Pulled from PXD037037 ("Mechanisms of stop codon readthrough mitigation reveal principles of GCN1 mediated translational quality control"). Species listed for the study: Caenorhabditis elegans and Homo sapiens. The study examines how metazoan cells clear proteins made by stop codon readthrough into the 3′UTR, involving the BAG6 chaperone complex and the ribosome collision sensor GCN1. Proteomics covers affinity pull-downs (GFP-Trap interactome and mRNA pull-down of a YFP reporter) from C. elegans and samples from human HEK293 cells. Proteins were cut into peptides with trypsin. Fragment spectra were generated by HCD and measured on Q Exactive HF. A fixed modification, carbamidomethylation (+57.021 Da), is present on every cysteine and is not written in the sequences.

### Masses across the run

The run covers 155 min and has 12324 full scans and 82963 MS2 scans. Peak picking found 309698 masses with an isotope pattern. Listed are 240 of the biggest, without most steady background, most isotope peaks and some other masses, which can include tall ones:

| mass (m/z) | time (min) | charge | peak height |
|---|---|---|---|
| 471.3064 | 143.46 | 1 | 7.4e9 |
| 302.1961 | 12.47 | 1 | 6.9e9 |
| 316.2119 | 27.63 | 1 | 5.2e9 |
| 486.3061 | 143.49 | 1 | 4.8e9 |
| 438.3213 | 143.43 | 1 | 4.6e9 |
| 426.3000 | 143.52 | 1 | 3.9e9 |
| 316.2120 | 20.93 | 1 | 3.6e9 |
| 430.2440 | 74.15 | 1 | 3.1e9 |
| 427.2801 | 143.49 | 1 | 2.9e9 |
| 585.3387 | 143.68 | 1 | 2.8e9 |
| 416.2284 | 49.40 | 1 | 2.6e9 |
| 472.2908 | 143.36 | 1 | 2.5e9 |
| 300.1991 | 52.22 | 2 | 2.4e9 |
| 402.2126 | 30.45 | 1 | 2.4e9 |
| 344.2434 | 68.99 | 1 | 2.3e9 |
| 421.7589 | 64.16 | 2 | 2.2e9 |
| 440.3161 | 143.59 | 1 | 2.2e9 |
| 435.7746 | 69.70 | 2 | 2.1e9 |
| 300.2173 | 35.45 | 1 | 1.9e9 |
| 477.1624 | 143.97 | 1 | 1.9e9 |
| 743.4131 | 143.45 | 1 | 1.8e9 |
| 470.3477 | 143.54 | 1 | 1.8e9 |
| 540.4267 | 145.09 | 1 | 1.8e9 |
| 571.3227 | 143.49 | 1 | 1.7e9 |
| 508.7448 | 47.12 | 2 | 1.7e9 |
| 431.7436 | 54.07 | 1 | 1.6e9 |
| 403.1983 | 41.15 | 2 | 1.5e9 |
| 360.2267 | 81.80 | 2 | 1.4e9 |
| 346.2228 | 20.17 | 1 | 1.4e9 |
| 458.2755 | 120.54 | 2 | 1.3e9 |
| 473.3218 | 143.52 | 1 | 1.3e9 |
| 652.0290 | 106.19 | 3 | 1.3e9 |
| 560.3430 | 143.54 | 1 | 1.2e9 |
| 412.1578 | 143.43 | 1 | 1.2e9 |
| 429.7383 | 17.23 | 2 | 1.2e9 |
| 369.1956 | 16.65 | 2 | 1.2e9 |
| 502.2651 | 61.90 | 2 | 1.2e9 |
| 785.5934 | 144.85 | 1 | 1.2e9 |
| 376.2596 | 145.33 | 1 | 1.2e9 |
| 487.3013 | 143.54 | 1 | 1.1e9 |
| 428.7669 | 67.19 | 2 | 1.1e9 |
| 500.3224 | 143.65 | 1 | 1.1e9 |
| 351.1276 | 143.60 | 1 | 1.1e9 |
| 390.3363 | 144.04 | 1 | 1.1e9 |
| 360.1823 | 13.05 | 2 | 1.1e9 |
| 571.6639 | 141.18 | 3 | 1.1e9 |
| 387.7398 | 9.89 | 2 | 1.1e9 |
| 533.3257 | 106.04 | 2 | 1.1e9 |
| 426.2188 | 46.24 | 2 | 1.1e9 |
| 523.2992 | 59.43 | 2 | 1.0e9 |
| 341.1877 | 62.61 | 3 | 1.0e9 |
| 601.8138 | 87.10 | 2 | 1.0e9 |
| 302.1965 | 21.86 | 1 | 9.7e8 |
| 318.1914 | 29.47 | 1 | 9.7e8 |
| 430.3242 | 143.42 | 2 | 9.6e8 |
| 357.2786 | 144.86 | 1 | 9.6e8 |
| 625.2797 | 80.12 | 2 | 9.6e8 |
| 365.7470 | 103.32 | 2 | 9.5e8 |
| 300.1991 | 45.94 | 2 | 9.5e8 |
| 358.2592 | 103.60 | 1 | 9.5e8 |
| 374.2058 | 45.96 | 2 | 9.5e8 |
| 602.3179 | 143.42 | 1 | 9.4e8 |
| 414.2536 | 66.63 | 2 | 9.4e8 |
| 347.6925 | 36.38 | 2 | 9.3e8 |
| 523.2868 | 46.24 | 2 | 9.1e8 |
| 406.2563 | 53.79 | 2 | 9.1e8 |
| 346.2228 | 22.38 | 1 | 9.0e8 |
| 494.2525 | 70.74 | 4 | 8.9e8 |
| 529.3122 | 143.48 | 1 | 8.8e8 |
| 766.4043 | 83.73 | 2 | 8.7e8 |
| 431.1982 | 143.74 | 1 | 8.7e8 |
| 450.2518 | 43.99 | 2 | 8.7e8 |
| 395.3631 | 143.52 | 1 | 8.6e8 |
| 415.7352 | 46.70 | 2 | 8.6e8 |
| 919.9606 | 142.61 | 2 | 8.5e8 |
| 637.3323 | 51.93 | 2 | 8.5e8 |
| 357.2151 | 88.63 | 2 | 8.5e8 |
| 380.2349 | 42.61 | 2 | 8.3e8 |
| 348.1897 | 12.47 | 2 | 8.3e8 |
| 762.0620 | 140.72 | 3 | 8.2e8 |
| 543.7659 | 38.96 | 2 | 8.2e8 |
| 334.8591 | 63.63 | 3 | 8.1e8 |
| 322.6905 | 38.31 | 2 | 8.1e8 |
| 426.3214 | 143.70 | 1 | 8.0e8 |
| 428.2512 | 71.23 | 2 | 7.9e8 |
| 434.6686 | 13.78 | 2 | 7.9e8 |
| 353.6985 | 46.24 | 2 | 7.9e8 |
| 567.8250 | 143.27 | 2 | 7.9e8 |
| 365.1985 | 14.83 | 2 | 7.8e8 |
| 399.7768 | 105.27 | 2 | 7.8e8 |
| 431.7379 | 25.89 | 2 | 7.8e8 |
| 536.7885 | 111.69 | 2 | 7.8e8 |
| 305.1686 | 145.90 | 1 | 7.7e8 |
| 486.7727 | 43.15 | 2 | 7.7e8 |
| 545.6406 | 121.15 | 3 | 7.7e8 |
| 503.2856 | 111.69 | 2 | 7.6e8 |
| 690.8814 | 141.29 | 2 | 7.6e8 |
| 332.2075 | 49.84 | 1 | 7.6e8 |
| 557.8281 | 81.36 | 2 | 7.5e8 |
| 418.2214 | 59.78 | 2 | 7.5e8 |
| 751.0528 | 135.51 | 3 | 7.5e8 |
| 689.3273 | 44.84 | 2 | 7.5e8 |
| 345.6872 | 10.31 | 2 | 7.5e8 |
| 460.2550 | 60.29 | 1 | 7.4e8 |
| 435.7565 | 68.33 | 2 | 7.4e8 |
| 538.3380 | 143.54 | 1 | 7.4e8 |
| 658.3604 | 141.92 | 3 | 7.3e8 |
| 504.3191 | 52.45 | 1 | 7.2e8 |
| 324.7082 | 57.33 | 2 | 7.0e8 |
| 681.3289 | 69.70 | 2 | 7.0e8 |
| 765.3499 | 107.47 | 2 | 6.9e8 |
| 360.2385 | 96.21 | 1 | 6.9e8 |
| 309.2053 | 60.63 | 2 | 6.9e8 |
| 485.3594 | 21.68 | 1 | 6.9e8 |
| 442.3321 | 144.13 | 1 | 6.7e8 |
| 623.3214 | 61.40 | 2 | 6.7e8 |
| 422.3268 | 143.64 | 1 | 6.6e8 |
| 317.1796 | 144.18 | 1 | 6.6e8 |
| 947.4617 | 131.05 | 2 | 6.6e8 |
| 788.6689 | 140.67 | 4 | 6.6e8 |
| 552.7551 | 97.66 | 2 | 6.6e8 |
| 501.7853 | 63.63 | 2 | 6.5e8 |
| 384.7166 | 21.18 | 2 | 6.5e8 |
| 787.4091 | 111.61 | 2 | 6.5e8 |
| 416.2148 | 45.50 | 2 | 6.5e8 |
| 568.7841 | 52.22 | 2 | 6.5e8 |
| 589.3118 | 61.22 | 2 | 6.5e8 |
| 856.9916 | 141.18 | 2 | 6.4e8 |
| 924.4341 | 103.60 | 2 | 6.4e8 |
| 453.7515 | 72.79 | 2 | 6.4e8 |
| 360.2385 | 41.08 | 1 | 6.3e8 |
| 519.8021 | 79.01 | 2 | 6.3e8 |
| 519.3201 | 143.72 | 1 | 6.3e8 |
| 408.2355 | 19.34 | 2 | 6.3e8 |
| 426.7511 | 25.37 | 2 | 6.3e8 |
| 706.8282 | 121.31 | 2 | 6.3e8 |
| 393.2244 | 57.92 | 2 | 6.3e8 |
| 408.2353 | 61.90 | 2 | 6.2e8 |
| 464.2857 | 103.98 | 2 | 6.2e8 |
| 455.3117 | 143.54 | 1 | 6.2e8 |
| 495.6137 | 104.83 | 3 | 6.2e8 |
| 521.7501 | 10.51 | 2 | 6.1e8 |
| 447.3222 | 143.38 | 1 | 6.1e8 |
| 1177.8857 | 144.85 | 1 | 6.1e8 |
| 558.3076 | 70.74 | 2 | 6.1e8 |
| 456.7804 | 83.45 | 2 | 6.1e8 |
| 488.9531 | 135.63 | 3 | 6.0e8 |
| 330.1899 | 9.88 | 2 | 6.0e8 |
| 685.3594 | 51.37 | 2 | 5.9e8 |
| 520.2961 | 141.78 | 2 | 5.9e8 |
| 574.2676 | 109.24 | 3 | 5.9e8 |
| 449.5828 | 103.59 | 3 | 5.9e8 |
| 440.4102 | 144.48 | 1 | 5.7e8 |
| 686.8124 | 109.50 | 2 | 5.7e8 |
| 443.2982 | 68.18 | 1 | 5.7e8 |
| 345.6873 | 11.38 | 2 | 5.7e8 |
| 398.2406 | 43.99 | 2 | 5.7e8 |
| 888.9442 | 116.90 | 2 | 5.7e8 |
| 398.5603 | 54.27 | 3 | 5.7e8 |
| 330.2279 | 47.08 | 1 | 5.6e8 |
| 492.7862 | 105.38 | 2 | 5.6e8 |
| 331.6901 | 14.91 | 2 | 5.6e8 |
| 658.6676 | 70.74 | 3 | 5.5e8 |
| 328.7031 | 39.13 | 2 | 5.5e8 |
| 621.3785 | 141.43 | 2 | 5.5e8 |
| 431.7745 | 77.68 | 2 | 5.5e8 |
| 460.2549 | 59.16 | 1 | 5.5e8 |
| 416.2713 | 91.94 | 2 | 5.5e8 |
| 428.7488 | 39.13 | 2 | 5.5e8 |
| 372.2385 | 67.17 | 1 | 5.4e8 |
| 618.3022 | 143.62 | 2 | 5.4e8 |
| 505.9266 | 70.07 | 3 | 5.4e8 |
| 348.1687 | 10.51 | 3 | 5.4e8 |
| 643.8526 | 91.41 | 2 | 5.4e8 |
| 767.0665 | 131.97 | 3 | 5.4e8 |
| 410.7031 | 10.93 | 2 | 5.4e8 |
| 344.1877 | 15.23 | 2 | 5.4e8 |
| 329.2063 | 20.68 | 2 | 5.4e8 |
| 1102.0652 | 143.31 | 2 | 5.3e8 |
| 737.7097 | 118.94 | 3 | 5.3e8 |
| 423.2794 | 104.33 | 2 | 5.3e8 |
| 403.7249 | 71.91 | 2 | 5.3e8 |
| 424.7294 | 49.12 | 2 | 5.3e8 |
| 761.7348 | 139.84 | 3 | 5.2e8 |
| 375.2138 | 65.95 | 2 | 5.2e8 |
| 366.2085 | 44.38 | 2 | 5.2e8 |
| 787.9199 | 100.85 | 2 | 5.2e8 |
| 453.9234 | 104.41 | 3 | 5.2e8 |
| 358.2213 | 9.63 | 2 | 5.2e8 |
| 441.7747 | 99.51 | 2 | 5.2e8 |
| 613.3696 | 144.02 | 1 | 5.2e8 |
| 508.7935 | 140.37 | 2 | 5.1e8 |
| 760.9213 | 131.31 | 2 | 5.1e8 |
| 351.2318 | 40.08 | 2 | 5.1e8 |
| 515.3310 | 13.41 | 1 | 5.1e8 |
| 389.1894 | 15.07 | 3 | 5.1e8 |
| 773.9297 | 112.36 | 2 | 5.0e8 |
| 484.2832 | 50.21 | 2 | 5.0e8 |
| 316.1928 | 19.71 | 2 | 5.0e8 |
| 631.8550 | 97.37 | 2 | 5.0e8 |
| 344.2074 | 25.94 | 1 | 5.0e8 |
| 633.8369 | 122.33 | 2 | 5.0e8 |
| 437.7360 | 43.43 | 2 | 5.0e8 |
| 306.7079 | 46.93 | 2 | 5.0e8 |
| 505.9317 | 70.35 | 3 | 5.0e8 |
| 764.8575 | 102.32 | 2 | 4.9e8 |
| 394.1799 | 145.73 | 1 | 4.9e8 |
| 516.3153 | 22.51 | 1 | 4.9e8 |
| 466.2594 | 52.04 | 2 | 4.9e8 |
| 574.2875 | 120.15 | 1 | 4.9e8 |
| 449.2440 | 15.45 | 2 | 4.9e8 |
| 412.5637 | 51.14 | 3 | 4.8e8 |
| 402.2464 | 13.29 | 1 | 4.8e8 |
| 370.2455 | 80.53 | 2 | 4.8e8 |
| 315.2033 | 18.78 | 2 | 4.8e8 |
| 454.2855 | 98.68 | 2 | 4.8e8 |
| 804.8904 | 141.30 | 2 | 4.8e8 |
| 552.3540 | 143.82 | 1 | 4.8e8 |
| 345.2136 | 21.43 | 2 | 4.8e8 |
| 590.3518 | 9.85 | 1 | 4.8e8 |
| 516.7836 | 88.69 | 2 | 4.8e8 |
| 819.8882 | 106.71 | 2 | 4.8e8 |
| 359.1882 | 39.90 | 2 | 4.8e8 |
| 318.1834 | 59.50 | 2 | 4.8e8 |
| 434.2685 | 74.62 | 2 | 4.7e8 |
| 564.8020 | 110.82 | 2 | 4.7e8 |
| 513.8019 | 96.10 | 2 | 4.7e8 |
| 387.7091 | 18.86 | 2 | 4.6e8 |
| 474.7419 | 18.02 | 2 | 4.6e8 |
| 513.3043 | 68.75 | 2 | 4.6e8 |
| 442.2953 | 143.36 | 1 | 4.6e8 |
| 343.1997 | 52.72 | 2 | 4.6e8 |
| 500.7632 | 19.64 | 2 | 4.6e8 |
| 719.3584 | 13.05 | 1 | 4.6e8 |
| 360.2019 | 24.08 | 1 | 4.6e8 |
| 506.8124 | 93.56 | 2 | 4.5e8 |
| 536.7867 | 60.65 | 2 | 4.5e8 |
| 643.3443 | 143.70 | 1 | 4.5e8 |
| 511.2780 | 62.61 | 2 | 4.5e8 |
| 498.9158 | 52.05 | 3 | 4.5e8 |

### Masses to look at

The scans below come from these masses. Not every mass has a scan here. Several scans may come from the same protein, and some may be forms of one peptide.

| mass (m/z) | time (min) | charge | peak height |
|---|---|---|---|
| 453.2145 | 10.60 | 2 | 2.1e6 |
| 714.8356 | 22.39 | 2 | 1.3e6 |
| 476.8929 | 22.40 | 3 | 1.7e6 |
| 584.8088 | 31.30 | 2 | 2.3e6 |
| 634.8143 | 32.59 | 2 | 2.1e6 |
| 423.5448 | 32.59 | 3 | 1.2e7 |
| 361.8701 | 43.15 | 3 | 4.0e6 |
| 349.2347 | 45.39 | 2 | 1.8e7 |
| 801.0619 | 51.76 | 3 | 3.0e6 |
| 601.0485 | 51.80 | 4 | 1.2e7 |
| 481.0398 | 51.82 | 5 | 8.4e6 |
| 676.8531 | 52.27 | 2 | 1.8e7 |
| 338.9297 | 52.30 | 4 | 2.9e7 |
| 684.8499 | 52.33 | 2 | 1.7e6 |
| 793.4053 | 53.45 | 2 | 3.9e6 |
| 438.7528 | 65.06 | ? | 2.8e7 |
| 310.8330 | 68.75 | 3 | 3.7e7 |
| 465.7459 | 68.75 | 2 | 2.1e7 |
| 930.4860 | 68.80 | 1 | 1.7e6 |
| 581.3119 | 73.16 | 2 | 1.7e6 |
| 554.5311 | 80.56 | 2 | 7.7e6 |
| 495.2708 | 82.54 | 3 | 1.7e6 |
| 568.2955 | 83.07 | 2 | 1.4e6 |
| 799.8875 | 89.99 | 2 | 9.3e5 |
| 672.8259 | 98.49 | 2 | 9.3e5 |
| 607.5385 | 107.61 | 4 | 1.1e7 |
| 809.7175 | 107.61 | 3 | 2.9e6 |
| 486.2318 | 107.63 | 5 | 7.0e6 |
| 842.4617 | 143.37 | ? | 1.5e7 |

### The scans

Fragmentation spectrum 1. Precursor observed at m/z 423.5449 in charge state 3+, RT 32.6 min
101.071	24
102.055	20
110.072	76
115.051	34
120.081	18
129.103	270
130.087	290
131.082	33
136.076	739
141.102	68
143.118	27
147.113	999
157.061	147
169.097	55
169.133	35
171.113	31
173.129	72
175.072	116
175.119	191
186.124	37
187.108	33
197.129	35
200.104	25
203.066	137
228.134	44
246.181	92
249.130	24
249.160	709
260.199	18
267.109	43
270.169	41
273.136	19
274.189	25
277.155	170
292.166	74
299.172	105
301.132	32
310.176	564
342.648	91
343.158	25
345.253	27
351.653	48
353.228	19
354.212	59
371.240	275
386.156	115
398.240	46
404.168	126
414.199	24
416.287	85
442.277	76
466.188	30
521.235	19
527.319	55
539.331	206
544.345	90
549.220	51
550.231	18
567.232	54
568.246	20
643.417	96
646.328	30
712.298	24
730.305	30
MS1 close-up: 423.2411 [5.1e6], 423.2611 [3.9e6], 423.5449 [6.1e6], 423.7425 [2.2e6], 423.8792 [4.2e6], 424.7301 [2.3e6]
Likeliest peptide: EHHYYPAPVR
Est. probability: 0.99
Explained peaks: 136.076: Imm-Y, 371.240: y3, 539.331: y5, 175.119: y1, 404.168: b3, 386.156: b3-H2O, 110.072: Imm-H, 442.277: y4, 354.212: y3-NH3, 567.232: b4, 549.220: b4-H2O, 267.109: b2, 270.169: y5^2, 186.124: y3^2, 274.189: y2, 102.055: a1, 353.228: y3-H2O
Likely co-fragmented peptide: SDVQAVVK, charge 2, m/z 423.24; its peaks: 147.113: y1, 203.066: b2, 246.181: y2, 345.253: y3, 416.287: y4, 544.345: y5, 643.417: y6

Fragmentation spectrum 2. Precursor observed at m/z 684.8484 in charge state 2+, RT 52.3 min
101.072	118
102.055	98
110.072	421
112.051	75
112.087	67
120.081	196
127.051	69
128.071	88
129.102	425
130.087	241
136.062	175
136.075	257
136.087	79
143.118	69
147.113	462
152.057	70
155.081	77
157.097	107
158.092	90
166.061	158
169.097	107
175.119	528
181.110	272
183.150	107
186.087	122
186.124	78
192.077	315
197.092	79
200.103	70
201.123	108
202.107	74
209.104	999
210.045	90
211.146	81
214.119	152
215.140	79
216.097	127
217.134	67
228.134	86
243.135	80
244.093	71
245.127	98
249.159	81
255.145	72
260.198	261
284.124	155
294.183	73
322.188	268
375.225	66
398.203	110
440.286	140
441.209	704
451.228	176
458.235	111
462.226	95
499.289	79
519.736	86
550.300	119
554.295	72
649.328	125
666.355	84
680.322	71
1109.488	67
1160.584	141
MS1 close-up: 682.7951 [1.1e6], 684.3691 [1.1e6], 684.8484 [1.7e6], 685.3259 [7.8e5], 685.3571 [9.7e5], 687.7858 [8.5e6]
Likeliest peptide: AHLEVH(ox)YQDLK
Est. probability: 0.75
Other contenders: other, probability 0.25
Explained peaks: 209.104: b2, 147.113: y1, 129.102: y1-H2O, 110.072: Imm-H, 181.110: a2, 322.188: b3, 260.198: y2, 136.075: Imm-Y, 130.087: y1-NH3, 451.228: b4, 1160.584: y9, 649.328: y10^2, 550.300: b5, 101.072: Imm-Q, 102.055: Imm-E, 375.225: y3

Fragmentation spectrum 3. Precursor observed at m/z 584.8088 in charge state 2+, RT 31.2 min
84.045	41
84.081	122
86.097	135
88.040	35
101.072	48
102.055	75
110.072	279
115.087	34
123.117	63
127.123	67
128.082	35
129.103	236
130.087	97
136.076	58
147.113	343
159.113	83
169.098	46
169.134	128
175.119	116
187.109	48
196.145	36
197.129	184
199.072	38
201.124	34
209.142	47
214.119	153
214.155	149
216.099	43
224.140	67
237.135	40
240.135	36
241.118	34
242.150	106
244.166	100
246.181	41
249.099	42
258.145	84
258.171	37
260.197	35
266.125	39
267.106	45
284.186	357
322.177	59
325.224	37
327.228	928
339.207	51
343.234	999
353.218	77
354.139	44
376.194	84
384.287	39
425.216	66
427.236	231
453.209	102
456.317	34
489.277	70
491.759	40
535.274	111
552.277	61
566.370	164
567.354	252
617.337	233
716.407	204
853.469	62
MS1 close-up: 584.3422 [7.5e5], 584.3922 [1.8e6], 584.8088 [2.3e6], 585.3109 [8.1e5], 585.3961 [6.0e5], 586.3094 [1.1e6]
Likeliest peptide: VSEHVQLGGSR
Est. probability: 0.99
Explained peaks: 110.072: Imm-H, 617.337: y6, 427.236: y8^2, 716.407: y7, 86.097: Imm-L/I, 175.119: y1, 535.274: y10^2, 453.209: b4, 376.194: y4, 159.113: a2, 102.055: Imm-E, 489.277: y5, 425.216: a4, 853.469: y8, 552.277: b5, 101.072: Imm-Q, 187.109: b2, 169.098: b2-H2O, 354.139: int. SEH, 84.045: Imm-E-H2O, 491.759: y9^2

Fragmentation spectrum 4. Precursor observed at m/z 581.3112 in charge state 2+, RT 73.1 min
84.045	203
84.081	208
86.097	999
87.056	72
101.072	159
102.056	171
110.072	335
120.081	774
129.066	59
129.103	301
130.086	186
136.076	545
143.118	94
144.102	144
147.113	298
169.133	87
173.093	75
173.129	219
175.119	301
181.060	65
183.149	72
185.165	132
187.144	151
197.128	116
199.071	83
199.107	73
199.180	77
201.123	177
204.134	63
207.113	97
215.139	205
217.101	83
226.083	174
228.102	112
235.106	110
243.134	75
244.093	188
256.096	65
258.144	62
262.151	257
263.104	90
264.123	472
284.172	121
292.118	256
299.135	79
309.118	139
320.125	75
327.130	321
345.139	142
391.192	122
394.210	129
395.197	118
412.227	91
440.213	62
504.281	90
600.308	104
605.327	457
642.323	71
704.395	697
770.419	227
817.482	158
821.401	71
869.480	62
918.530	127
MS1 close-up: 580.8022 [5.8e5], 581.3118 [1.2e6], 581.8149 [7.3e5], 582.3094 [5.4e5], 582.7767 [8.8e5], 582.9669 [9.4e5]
Likeliest peptide: ENTIVTLESR
Est. probability: 0.99
Explained peaks: 86.097: Imm-L/I, 704.395: y6, 605.327: y5, 327.130: b3-H2O, 175.119: y1, 262.151: y2, 84.045: Imm-E-H2O, 244.093: b2, 226.083: b2-H2O, 102.056: a1, 817.482: y7, 345.139: b3, 918.530: y8, 391.192: y3, 504.281: y4, 87.056: Imm-N, 440.213: b4-H2O

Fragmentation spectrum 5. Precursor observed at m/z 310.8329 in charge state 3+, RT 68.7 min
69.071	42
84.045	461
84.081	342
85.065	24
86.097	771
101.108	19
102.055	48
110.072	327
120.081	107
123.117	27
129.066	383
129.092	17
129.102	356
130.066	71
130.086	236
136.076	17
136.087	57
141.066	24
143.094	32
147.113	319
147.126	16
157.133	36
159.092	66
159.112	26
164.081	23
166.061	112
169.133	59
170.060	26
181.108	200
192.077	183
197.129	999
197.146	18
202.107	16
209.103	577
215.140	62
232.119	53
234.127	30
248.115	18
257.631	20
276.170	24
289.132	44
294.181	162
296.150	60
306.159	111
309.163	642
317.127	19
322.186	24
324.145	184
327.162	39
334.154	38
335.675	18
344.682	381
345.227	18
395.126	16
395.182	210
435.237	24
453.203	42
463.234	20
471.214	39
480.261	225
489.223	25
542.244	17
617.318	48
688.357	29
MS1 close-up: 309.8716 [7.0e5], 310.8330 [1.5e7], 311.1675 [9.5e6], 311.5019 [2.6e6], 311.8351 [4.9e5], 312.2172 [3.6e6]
Likeliest peptide: EIAHWFK
Est. probability: 0.99
Explained peaks: 86.097: Imm-L/I, 309.163: y4^2, 209.103: int. AH, 84.045: Imm-E-H2O, 344.682: y5^2, 129.102: y1-H2O, 84.081: Imm-K-NH3, 110.072: Imm-H, 147.113: y1, 130.086: y1-NH3, 480.261: y3, 395.182: int. AHW, 181.108: int. AH-CO, 324.145: int. HW, 294.181: y2, 306.159: int. WF-CO, 120.081: Imm-F, 159.092: Imm-W, 215.140: a2, 296.150: int. HW-CO, 232.119: y3-NH3^2, 617.318: y4, 102.055: a1, 471.214: int. HWF, 334.154: int. WF, 688.357: y5, 276.170: y2-H2O, 322.186: int. IAH, 463.234: y3-NH3, 101.108: Imm-K

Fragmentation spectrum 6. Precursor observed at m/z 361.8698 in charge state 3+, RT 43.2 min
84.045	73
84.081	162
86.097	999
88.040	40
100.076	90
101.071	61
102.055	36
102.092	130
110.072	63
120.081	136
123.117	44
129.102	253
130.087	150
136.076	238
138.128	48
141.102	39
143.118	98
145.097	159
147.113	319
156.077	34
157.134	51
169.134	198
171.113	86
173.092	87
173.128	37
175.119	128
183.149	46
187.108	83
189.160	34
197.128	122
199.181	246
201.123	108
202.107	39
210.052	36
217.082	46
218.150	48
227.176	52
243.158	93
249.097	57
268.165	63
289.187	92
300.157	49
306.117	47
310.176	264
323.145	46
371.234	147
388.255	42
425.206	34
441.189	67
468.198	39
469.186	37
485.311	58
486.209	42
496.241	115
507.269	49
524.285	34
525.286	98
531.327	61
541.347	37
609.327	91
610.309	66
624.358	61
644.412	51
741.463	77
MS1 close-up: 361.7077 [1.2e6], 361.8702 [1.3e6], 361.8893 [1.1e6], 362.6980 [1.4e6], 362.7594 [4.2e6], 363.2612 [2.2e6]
Likeliest peptide: QHGYIPVAAK
Est. probability: 0.99
Explained peaks: 86.097: Imm-L/I, 147.113: y1, 129.102: y1-H2O, 136.076: Imm-Y, 169.134: int. PV-CO, 84.081: Imm-K-NH3, 145.097: y3^2, 130.087: y1-NH3, 197.128: int. PV, 201.123: y2-NH3, 143.118: int. VA-CO, 243.158: y5^2, 289.187: y3, 171.113: int. VA, 84.045: Imm-Q-NH3, 110.072: Imm-H, 268.165: int. PVA, 101.071: a1, 485.311: y5, 249.097: b2-NH3, 218.150: y2, 306.117: b3-NH3, 323.145: b3, 486.209: b4, 388.255: y4, 468.198: b4-H2O, 469.186: b4-NH3

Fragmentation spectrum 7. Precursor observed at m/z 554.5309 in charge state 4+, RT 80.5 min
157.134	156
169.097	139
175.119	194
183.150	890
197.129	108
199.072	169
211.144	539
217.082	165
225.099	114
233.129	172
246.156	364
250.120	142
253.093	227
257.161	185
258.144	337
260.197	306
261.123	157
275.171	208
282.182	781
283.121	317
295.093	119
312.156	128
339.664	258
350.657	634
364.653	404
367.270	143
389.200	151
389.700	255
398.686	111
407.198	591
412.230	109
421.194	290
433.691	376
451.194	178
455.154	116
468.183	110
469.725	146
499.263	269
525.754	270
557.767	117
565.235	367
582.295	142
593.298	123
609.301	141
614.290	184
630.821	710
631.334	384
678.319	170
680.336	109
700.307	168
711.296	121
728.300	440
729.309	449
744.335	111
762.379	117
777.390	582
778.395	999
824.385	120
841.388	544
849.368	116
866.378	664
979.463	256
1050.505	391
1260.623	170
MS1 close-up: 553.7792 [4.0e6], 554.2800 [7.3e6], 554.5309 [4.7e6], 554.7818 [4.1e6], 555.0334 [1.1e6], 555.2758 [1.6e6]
Likeliest peptide: LPSEHNYIPIAIHDDSHQK at M+1
Est. probability: 0.99
Explained peaks: 183.150: a2, 282.182: int. PIA, 630.821: y11^2, 866.378: y7, 841.388: b7, 211.144: b2, 729.309: y6, 728.300: int. PSEHNY, 1050.505: y9, 433.691: y7^2, 565.235: int. PSEHN, 258.144: y2-NH3, 421.194: b7^2, 525.754: y9^2, 499.263: y4, 339.664: b6^2, 979.463: y8, 253.093: int. HD, 275.171: y2, 257.161: y2-H2O, 614.290: y5, 451.194: int. PSEH, 1260.623: y11, 678.319: b6, 199.072: int. SE-H2O, 217.082: int. SE, 582.295: y10^2, 455.154: int. HDDS, 225.099: int. SH, 468.183: int. SEHN, 412.230: y3

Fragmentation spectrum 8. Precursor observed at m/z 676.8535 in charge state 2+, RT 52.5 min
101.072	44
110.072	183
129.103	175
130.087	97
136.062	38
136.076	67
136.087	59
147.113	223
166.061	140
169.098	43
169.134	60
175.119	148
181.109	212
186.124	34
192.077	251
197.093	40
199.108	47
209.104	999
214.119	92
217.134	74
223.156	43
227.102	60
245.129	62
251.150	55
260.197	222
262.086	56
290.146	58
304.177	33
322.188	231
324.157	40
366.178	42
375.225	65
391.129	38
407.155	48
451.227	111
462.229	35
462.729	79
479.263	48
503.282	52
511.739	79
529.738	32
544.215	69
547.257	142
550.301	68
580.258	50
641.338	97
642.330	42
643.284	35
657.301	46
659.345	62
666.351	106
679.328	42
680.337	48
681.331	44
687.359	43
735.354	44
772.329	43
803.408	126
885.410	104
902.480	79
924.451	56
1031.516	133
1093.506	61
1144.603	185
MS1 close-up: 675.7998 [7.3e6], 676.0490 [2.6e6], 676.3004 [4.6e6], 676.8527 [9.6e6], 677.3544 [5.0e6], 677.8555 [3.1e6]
Likeliest peptide: AHLEVHYQDLK
Est. probability: 0.99
Explained peaks: 209.104: b2, 322.188: b3, 147.113: y1, 260.197: y2, 181.109: a2, 1144.603: y9, 110.072: Imm-H, 129.103: y1-H2O, 547.257: b9^2, 1031.516: y8, 803.408: y6, 451.227: b4, 666.351: y5, 130.087: y1-NH3, 641.338: y10^2, 902.480: y7, 544.215: int. HYQD, 550.301: b5, 136.076: Imm-Y, 375.225: y3, 1093.506: b9, 251.150: int. HL, 503.282: y4, 479.263: int. HLEV, 407.155: int. YQD, 101.072: Imm-Q, 687.359: b6, 223.156: int. HL-CO, 366.178: int. EVH, 304.177: b3-H2O

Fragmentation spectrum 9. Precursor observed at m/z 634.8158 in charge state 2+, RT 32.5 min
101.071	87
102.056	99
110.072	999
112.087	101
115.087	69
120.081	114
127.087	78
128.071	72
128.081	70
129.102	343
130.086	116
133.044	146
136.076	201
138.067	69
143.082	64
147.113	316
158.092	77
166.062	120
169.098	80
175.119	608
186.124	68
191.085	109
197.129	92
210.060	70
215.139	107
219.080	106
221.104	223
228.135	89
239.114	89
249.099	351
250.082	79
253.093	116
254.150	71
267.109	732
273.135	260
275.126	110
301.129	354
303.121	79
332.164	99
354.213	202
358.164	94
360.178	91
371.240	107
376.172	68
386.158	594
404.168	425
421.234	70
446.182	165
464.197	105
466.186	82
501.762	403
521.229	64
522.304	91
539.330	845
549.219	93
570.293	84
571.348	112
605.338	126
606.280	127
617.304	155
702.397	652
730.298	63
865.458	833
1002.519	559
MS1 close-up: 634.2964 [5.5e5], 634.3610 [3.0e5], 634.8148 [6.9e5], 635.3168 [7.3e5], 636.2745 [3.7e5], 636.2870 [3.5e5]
Same neutral mass as scan 1, at another charge and at about the same time. The peaks in common include scan 1's b2, b3, y1, y3 and y5.
Likeliest peptide: EHHYYPAPVR
Est. probability: 0.99
Explained peaks: 110.072: Imm-H, 539.330: y5, 865.458: y7, 267.109: b2, 702.397: y6, 175.119: y1, 386.158: b3-H2O, 1002.519: y8, 404.168: b3, 501.762: y8^2, 301.129: int. HY, 249.099: b2-H2O, 273.135: int. HY-CO, 354.213: y3-NH3, 136.076: Imm-Y, 275.126: int. HH, 371.240: y3, 464.197: int. HYY, 112.087: Imm-R-NH3, 102.056: a1, 549.219: b4-H2O, 197.129: int. PV, 522.304: y5-NH3, 239.114: a2, 570.293: y9^2, 169.098: int. PA, 158.092: y1-NH3, 376.172: a3, 730.298: b5

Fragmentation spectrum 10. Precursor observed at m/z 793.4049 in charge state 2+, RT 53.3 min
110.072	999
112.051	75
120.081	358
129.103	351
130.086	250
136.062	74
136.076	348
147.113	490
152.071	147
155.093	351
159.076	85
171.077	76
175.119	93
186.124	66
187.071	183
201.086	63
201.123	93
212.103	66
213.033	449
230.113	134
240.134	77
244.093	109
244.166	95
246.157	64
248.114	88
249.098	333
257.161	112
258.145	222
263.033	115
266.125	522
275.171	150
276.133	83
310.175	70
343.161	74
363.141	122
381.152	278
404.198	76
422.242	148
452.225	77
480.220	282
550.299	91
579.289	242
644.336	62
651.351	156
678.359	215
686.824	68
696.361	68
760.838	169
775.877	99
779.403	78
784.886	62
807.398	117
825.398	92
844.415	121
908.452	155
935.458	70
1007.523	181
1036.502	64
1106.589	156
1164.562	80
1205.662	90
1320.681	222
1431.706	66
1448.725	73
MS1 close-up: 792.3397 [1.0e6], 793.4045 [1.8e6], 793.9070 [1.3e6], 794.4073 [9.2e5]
Likeliest peptide: HQDVVVEQTQFQK
Est. probability: 0.99
Explained peaks: 110.072: Imm-H, 266.125: b2, 147.113: y1, 120.081: Imm-F, 129.103: y1-H2O, 249.098: b2-NH3, 480.220: b4, 381.152: b3, 130.086: y1-NH3, 579.289: b5, 258.145: y2-NH3, 1320.681: y11, 678.359: b6, 1007.523: y8, 1106.589: y9, 651.351: y5, 908.452: y7, 275.171: y2, 422.242: y3, 230.113: int. QT, 363.141: b3-H2O, 807.398: b7, 257.161: y2-H2O, 244.093: int. QD, 550.299: y4, 1205.662: y10, 248.114: b2-H2O, 276.133: int. QF, 1164.562: b10, 779.403: y6, 452.225: a4, 404.198: b7^2, 343.161: int. QDV, 1448.725: y12, 935.458: b8, 212.103: int. QT-H2O, 1431.706: y12-NH3, 1036.502: b9, 784.886: precursor-NH3^2

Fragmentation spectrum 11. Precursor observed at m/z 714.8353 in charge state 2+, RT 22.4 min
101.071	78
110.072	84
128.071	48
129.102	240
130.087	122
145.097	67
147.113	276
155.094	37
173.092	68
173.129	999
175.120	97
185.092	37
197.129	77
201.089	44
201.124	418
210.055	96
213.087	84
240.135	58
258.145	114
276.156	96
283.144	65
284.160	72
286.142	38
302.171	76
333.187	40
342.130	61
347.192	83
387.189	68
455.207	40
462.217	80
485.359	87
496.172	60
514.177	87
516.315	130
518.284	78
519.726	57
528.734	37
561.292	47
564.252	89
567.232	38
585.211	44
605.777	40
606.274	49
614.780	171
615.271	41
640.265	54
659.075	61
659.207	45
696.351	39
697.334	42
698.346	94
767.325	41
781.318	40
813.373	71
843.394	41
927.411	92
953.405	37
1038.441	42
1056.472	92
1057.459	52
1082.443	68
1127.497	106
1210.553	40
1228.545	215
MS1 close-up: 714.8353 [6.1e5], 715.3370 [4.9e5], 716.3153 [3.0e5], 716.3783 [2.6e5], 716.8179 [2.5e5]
Likeliest peptide: TVTAENDHVDAEK
Est. probability: 0.99
Explained peaks: 173.129: a2, 201.124: b2, 147.113: y1, 129.102: y1-H2O, 1228.545: y11, 614.780: y11^2, 130.087: y1-NH3, 258.145: y2-H2O, 1127.497: y10, 276.156: y2, 698.346: y6, 927.411: y8, 564.252: y10^2, 110.072: Imm-H, 347.192: y3, 462.217: y4, 302.171: b3, 284.160: b3-H2O, 813.373: y7, 173.092: int. TA, 145.097: int. TA-CO, 519.726: y9-H2O^2, 606.274: y11-H2O^2+i, 561.292: y5, 201.089: int. AE, 1038.441: y9-H2O, 455.207: y8-H2O^2, 605.777: y11-H2O^2, 286.142: int. VDA, 528.734: y9^2

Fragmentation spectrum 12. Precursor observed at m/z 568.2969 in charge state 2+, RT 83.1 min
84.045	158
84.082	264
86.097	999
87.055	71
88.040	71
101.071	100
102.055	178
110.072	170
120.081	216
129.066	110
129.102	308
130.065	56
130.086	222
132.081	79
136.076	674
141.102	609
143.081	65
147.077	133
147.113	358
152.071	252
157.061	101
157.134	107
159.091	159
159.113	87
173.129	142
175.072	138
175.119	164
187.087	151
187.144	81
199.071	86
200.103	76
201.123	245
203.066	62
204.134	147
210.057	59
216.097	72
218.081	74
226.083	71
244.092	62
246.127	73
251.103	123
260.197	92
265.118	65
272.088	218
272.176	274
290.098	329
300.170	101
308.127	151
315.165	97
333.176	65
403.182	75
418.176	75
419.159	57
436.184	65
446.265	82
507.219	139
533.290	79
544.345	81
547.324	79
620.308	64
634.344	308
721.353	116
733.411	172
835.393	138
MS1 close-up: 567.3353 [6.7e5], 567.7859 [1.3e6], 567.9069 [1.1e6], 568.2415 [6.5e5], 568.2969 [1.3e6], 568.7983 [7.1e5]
Likeliest peptide: SSDLVTSLEGK
Est. probability: 0.99
Explained peaks: 86.097: Imm-L/I, 147.113: y1, 290.098: b3, 129.102: y1-H2O, 634.344: y6, 84.082: Imm-K-NH3, 130.086: y1-NH3, 272.088: b3-H2O, 102.055: Imm-E, 733.411: y7, 84.045: Imm-E-H2O, 204.134: y2, 175.072: b2, 147.077: a2, 157.061: b2-H2O, 315.165: y3-H2O, 446.265: y4, 533.290: y5, 403.182: b4, 88.040: Imm-D, 333.176: y3

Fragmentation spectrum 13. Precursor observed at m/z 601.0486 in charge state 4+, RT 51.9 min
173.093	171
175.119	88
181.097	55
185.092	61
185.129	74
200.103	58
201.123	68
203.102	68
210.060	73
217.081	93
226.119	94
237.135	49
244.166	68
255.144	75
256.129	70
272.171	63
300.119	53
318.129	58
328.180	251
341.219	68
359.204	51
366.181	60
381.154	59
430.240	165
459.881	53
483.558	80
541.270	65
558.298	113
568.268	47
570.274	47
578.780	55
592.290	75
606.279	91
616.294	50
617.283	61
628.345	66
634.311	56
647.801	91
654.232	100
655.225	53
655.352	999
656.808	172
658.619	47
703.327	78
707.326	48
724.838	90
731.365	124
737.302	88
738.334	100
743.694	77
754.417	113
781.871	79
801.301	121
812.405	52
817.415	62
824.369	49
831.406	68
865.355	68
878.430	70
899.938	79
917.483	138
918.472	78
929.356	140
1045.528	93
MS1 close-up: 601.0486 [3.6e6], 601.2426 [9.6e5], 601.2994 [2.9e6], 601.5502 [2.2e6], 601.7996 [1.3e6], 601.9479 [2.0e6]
Likeliest peptide: ATTTDIHVHQDHQYVPQASPR
Est. probability: 0.99
Explained peaks: 655.352: y6, 328.180: y6^2, 173.093: b2, 430.240: y4, 917.483: y8, 754.417: y7, 558.298: y5, 226.119: int. PQ, 1045.528: y9, 217.081: int. TD, 175.119: y1, 899.938: y15^2, 781.871: y13^2, 743.694: y19^3, 255.144: y2-NH3, 256.129: b3-H2O, 831.406: y14^2, 203.102: int. TT, 541.270: y5-NH3, 272.171: y2, 185.092: int. SP, 381.154: int. HQD, 200.103: int. QA, 318.129: int. TTD, 300.119: int. TTD-H2O, 359.204: y3, 237.135: int. HV, 824.369: b14^2

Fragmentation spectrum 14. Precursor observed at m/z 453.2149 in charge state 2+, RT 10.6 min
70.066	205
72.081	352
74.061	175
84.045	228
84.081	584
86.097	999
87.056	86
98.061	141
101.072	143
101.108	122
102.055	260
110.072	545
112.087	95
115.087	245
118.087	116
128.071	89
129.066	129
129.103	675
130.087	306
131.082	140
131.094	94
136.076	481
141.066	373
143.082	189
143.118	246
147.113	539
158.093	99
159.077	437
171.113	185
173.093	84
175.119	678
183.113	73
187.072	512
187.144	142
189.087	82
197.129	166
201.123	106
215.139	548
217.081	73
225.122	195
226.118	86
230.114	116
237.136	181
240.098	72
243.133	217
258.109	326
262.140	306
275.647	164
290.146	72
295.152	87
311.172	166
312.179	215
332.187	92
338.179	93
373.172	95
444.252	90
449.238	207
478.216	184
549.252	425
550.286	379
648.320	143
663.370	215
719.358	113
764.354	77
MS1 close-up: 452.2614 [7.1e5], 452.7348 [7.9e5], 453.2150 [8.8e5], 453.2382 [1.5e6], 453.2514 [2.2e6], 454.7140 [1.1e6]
Likeliest peptide: ADAVASEDK
Est. probability: 0.99
Explained peaks: 129.103: y1-H2O, 84.081: Imm-K-NH3, 147.113: y1, 187.072: b2, 159.077: a2, 549.252: y5, 72.081: Imm-V, 258.109: b3, 130.087: y1-NH3, 262.140: y2, 102.055: Imm-E, 84.045: Imm-E-H2O, 478.216: y4, 648.320: y6, 101.108: Imm-K, 230.114: a3, 719.358: y7, 373.172: y3-H2O, 240.098: b3-H2O

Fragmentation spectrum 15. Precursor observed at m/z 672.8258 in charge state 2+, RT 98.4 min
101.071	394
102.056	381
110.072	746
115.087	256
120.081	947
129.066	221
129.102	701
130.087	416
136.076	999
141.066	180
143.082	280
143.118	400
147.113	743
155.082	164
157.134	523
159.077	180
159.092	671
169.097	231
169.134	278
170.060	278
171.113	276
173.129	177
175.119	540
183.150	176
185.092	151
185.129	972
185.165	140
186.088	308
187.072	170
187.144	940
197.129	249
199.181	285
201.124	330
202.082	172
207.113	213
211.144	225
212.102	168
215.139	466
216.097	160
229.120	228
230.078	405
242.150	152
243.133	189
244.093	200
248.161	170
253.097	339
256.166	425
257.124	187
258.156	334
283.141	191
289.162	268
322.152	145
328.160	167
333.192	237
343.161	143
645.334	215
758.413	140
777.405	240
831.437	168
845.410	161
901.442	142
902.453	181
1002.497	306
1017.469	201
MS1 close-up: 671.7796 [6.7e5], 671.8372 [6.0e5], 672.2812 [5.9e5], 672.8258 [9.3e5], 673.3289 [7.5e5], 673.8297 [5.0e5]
Likeliest peptide: NDIDEILQDNR
Est. probability: 0.90
Explained peaks: 175.119: y1, 230.078: b2, 101.071: Imm-Q, 102.056: Imm-E, 1002.497: y8, 289.162: y2, 645.334: y5, 202.082: a2, 343.161: b3, 758.413: y6

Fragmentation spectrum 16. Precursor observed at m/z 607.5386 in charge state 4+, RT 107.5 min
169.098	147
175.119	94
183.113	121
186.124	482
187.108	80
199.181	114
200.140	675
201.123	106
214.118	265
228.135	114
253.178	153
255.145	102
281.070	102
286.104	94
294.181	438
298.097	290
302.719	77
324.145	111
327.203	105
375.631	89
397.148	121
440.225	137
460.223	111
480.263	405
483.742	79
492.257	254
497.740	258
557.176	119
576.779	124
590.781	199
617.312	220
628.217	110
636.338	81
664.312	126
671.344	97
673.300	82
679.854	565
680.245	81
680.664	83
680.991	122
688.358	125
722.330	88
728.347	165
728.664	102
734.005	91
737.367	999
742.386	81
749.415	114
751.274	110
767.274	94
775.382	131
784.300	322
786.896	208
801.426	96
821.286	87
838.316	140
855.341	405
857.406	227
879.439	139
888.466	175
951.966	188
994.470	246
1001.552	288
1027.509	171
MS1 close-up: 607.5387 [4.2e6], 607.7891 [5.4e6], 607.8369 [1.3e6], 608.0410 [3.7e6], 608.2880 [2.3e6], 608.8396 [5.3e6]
Against scan 5, the neutral mass is about 1496.65 Da heavier. Recurring here: that scan's y2, y3, y4 and y5.
Likeliest peptide: NICHGSDAVDSANREIAHWFK
Est. probability: 0.99
Explained peaks: 737.367: y12^2, 200.140: a2, 679.854: y11^2, 294.181: y2, 855.341: b8, 480.263: y3, 784.300: b7, 298.097: int. CH, 617.312: y4, 786.896: y13^2, 951.966: y17^2, 838.316: b8-NH3, 688.358: y5, 397.148: int. HGSD, 228.135: b2, 324.145: int. HW, 671.344: y11-NH3^2, 767.274: b7-NH3, 734.005: y19^3, 680.664: y18^3, 636.338: y10^2

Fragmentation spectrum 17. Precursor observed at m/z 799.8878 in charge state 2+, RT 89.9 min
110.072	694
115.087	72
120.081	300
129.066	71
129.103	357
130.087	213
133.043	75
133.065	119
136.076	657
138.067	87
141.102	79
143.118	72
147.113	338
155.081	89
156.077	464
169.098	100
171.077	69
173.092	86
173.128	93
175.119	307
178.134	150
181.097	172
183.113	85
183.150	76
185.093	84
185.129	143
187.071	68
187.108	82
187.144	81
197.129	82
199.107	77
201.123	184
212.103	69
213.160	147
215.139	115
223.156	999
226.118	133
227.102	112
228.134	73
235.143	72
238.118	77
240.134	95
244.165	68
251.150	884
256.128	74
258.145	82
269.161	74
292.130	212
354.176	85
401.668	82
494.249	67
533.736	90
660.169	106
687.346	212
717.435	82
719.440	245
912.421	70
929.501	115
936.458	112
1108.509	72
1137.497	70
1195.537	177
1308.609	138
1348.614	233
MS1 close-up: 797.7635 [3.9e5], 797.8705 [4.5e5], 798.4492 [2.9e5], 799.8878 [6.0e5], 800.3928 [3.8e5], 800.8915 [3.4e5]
Likeliest peptide: HLPEYASNPSAYIH
Est. probability: 0.55
Other contenders: other, probability 0.45
Explained peaks: 223.156: a2, 251.150: b2, 110.072: Imm-H, 136.076: Imm-Y, 156.077: y1, 1348.614: y12, 687.346: y6, 138.067: y1-H2O, 238.118: int. PSA-H2O, 256.128: int. PSA, 269.161: y2, 912.421: b8

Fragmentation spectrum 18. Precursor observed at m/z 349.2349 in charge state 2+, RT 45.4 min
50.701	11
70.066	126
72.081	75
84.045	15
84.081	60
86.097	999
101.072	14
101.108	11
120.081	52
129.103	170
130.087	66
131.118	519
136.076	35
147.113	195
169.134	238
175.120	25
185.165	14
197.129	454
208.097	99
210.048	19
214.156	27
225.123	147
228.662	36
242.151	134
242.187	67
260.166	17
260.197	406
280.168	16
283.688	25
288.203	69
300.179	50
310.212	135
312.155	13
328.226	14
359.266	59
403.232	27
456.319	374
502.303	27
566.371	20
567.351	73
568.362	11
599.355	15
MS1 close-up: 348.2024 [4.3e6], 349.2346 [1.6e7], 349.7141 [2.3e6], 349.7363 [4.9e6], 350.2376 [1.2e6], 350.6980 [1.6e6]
Likeliest peptide: AGLPVIK
Est. probability: 0.50
Other contenders: other, probability 0.50
Explained peaks: 86.097: Imm-L/I, 197.129: int. PV, 260.197: y2, 456.319: y4, 169.134: int. PV-CO, 147.113: y1, 129.103: y1-H2O, 310.212: int. LPV, 242.151: b3, 70.066: Imm-P, 72.081: Imm-V, 242.187: y2-H2O, 130.087: y1-NH3, 84.081: Imm-K-NH3, 359.266: y3, 228.662: y4^2, 214.156: a3, 101.072: a2, 101.108: Imm-K

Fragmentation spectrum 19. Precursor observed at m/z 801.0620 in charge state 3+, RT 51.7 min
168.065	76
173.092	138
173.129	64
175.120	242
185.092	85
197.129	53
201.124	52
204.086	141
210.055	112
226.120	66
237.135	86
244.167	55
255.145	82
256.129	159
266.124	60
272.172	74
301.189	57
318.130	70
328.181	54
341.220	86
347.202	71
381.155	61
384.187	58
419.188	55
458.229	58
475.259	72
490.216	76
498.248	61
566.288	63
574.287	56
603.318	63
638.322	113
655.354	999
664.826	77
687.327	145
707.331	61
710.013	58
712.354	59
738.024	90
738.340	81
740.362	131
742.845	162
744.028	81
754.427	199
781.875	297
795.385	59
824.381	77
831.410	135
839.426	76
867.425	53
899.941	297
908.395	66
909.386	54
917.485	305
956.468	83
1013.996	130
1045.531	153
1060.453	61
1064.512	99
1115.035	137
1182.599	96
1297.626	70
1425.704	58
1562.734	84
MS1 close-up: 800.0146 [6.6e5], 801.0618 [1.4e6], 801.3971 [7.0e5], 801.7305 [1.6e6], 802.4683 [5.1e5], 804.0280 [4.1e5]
The same neutral mass as scan 13, at another charge and at about the same time. Shared peaks include scan 13's y6, y6^2, y7, y8, y9, y13^2, y14^2 and y15^2.
Likeliest peptide: ATTTDIHVHQDHQYVPQASPR
Est. probability: 0.99
Explained peaks: 655.354: y6, 917.485: y8, 899.941: y15^2, 781.875: y13^2, 175.120: y1, 754.427: y7, 742.845: b13^2, 256.129: b3-H2O, 1045.531: y9, 173.092: b2, 1115.035: y19^2, 831.410: y14^2, 740.362: b7, 1013.996: y17^2, 638.322: y6-NH3, 1064.512: y18^2, 1182.599: y10, 237.135: int. HV, 185.092: int. SP, 1562.734: y13, 956.468: y16^2, 255.145: y2-NH3, 824.381: b14^2, 490.216: b5, 839.426: b8, 272.172: y2, 1297.626: y11, 318.130: int. TTD, 226.120: int. PQ, 381.155: int. HQD, 266.124: int. HQ, 795.385: precursor-NH3^3, 710.013: y18^3, 1425.704: y12, 384.187: int. PQAS, 328.181: y6^2, 197.129: int. VP

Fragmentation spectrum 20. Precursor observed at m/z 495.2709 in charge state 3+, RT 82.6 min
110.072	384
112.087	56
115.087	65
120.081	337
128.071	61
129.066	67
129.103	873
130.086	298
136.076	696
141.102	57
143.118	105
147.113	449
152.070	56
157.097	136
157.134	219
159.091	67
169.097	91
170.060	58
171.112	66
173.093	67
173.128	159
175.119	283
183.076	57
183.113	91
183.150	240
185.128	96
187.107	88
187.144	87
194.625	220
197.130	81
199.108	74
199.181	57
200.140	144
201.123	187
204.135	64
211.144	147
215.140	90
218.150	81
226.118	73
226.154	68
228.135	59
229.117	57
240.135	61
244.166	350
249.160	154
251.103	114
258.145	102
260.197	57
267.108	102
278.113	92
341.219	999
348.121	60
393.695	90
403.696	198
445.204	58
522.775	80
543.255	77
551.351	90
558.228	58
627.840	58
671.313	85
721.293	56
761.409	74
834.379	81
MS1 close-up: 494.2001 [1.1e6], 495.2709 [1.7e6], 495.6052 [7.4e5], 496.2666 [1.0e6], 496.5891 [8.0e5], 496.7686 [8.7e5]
Likeliest peptide: LYEHQYVPLPPK
Est. probability: 0.99
Explained peaks: 341.219: y3, 129.103: y1-H2O, 136.076: Imm-Y, 147.113: y1, 110.072: Imm-H, 244.166: y2, 130.086: y1-NH3, 249.160: a2, 551.351: y5, 671.313: b5, 834.379: b6, 543.255: b4, 226.154: y2-H2O, 171.112: y3^2, 558.228: int. YEHQ

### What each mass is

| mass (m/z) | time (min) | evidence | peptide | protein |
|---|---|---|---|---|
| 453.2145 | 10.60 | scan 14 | ADAVASEDK | hcp-1 |
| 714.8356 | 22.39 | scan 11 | TVTAENDHVDAEK | hcp-6 |
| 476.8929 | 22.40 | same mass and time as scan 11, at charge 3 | TVTAENDHVDAEK | hcp-6 |
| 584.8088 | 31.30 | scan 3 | VSEHVQLGGSR | hpo-34 |
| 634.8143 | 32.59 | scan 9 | EHHYYPAPVR | hpo-34 |
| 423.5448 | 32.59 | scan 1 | EHHYYPAPVR | hpo-34 |
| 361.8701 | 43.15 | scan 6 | QHGYIPVAAK | hpo-34 |
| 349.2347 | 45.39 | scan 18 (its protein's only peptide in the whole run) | AGLPVIK (uncertain) | CMYA5, if the peptide is right (rests on one peptide) |
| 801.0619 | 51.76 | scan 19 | ATTTDIHVHQDHQYVPQASPR | hpo-34 |
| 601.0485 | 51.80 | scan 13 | ATTTDIHVHQDHQYVPQASPR | hpo-34 |
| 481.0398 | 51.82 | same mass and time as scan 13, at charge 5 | ATTTDIHVHQDHQYVPQASPR | hpo-34 |
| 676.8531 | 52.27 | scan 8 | AHLEVHYQDLK | ndk-1 |
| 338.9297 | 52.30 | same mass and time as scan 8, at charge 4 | AHLEVHYQDLK | ndk-1 |
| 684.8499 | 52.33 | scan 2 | AHLEVH(ox)YQDLK (uncertain) | ndk-1, if the peptide is right |
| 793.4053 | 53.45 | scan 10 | HQDVVVEQTQFQK | a variant or close relative of hpo-34 |
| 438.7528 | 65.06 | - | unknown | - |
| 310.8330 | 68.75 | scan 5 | EIAHWFK | ndk-1 |
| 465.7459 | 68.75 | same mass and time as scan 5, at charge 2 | EIAHWFK | ndk-1 |
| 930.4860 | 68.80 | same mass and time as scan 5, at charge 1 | EIAHWFK | ndk-1 |
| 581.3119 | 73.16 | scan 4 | ENTIVTLESR | hcp-1 |
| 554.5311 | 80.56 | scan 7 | LPSEHNYIPIAIHDDSHQK at M+1 | hpo-34 |
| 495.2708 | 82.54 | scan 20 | LYEHQYVPLPPK | hpo-34 |
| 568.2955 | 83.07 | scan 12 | SSDLVTSLEGK | hcp-1 |
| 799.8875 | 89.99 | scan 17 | HLPEYASNPSAYIH (uncertain) | hpo-34, if the peptide is right |
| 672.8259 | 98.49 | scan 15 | NDIDEILQDNR | hcp-6 |
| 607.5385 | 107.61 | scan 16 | NICHGSDAVDSANREIAHWFK | ndk-1 |
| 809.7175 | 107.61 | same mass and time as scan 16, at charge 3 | NICHGSDAVDSANREIAHWFK | ndk-1 |
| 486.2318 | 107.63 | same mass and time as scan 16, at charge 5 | NICHGSDAVDSANREIAHWFK | ndk-1 |
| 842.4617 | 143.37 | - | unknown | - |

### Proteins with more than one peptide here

- Scans 1, 3, 6, 7, 9, 10, 13, 19 and 20: 7 peptides of ZM domain-containing protein (hpo-34, Q6A2D2) or of its close relatives. Scan 17 may belong here too.
- Scans 4, 12 and 14: 3 peptides of HoloCentric chromosome binding Protein (hcp-1, O76447). These scans cover residues 739-747, 998-1008 and 1242-1251 of its 1475 residues.
- Scans 5, 8 and 16: 3 peptides of Nucleoside diphosphate kinase (ndk-1, Q93576). These scans cover residues 46-56 and 115-135 of its 153 residues. Scan 2 may belong here too.
- Scans 11 and 15: 2 peptides of Condensin-2 complex subunit hcp-6 (hcp-6, Q95Y84). These scans cover residues 1331-1341 and 1525-1537 of its 1758 residues.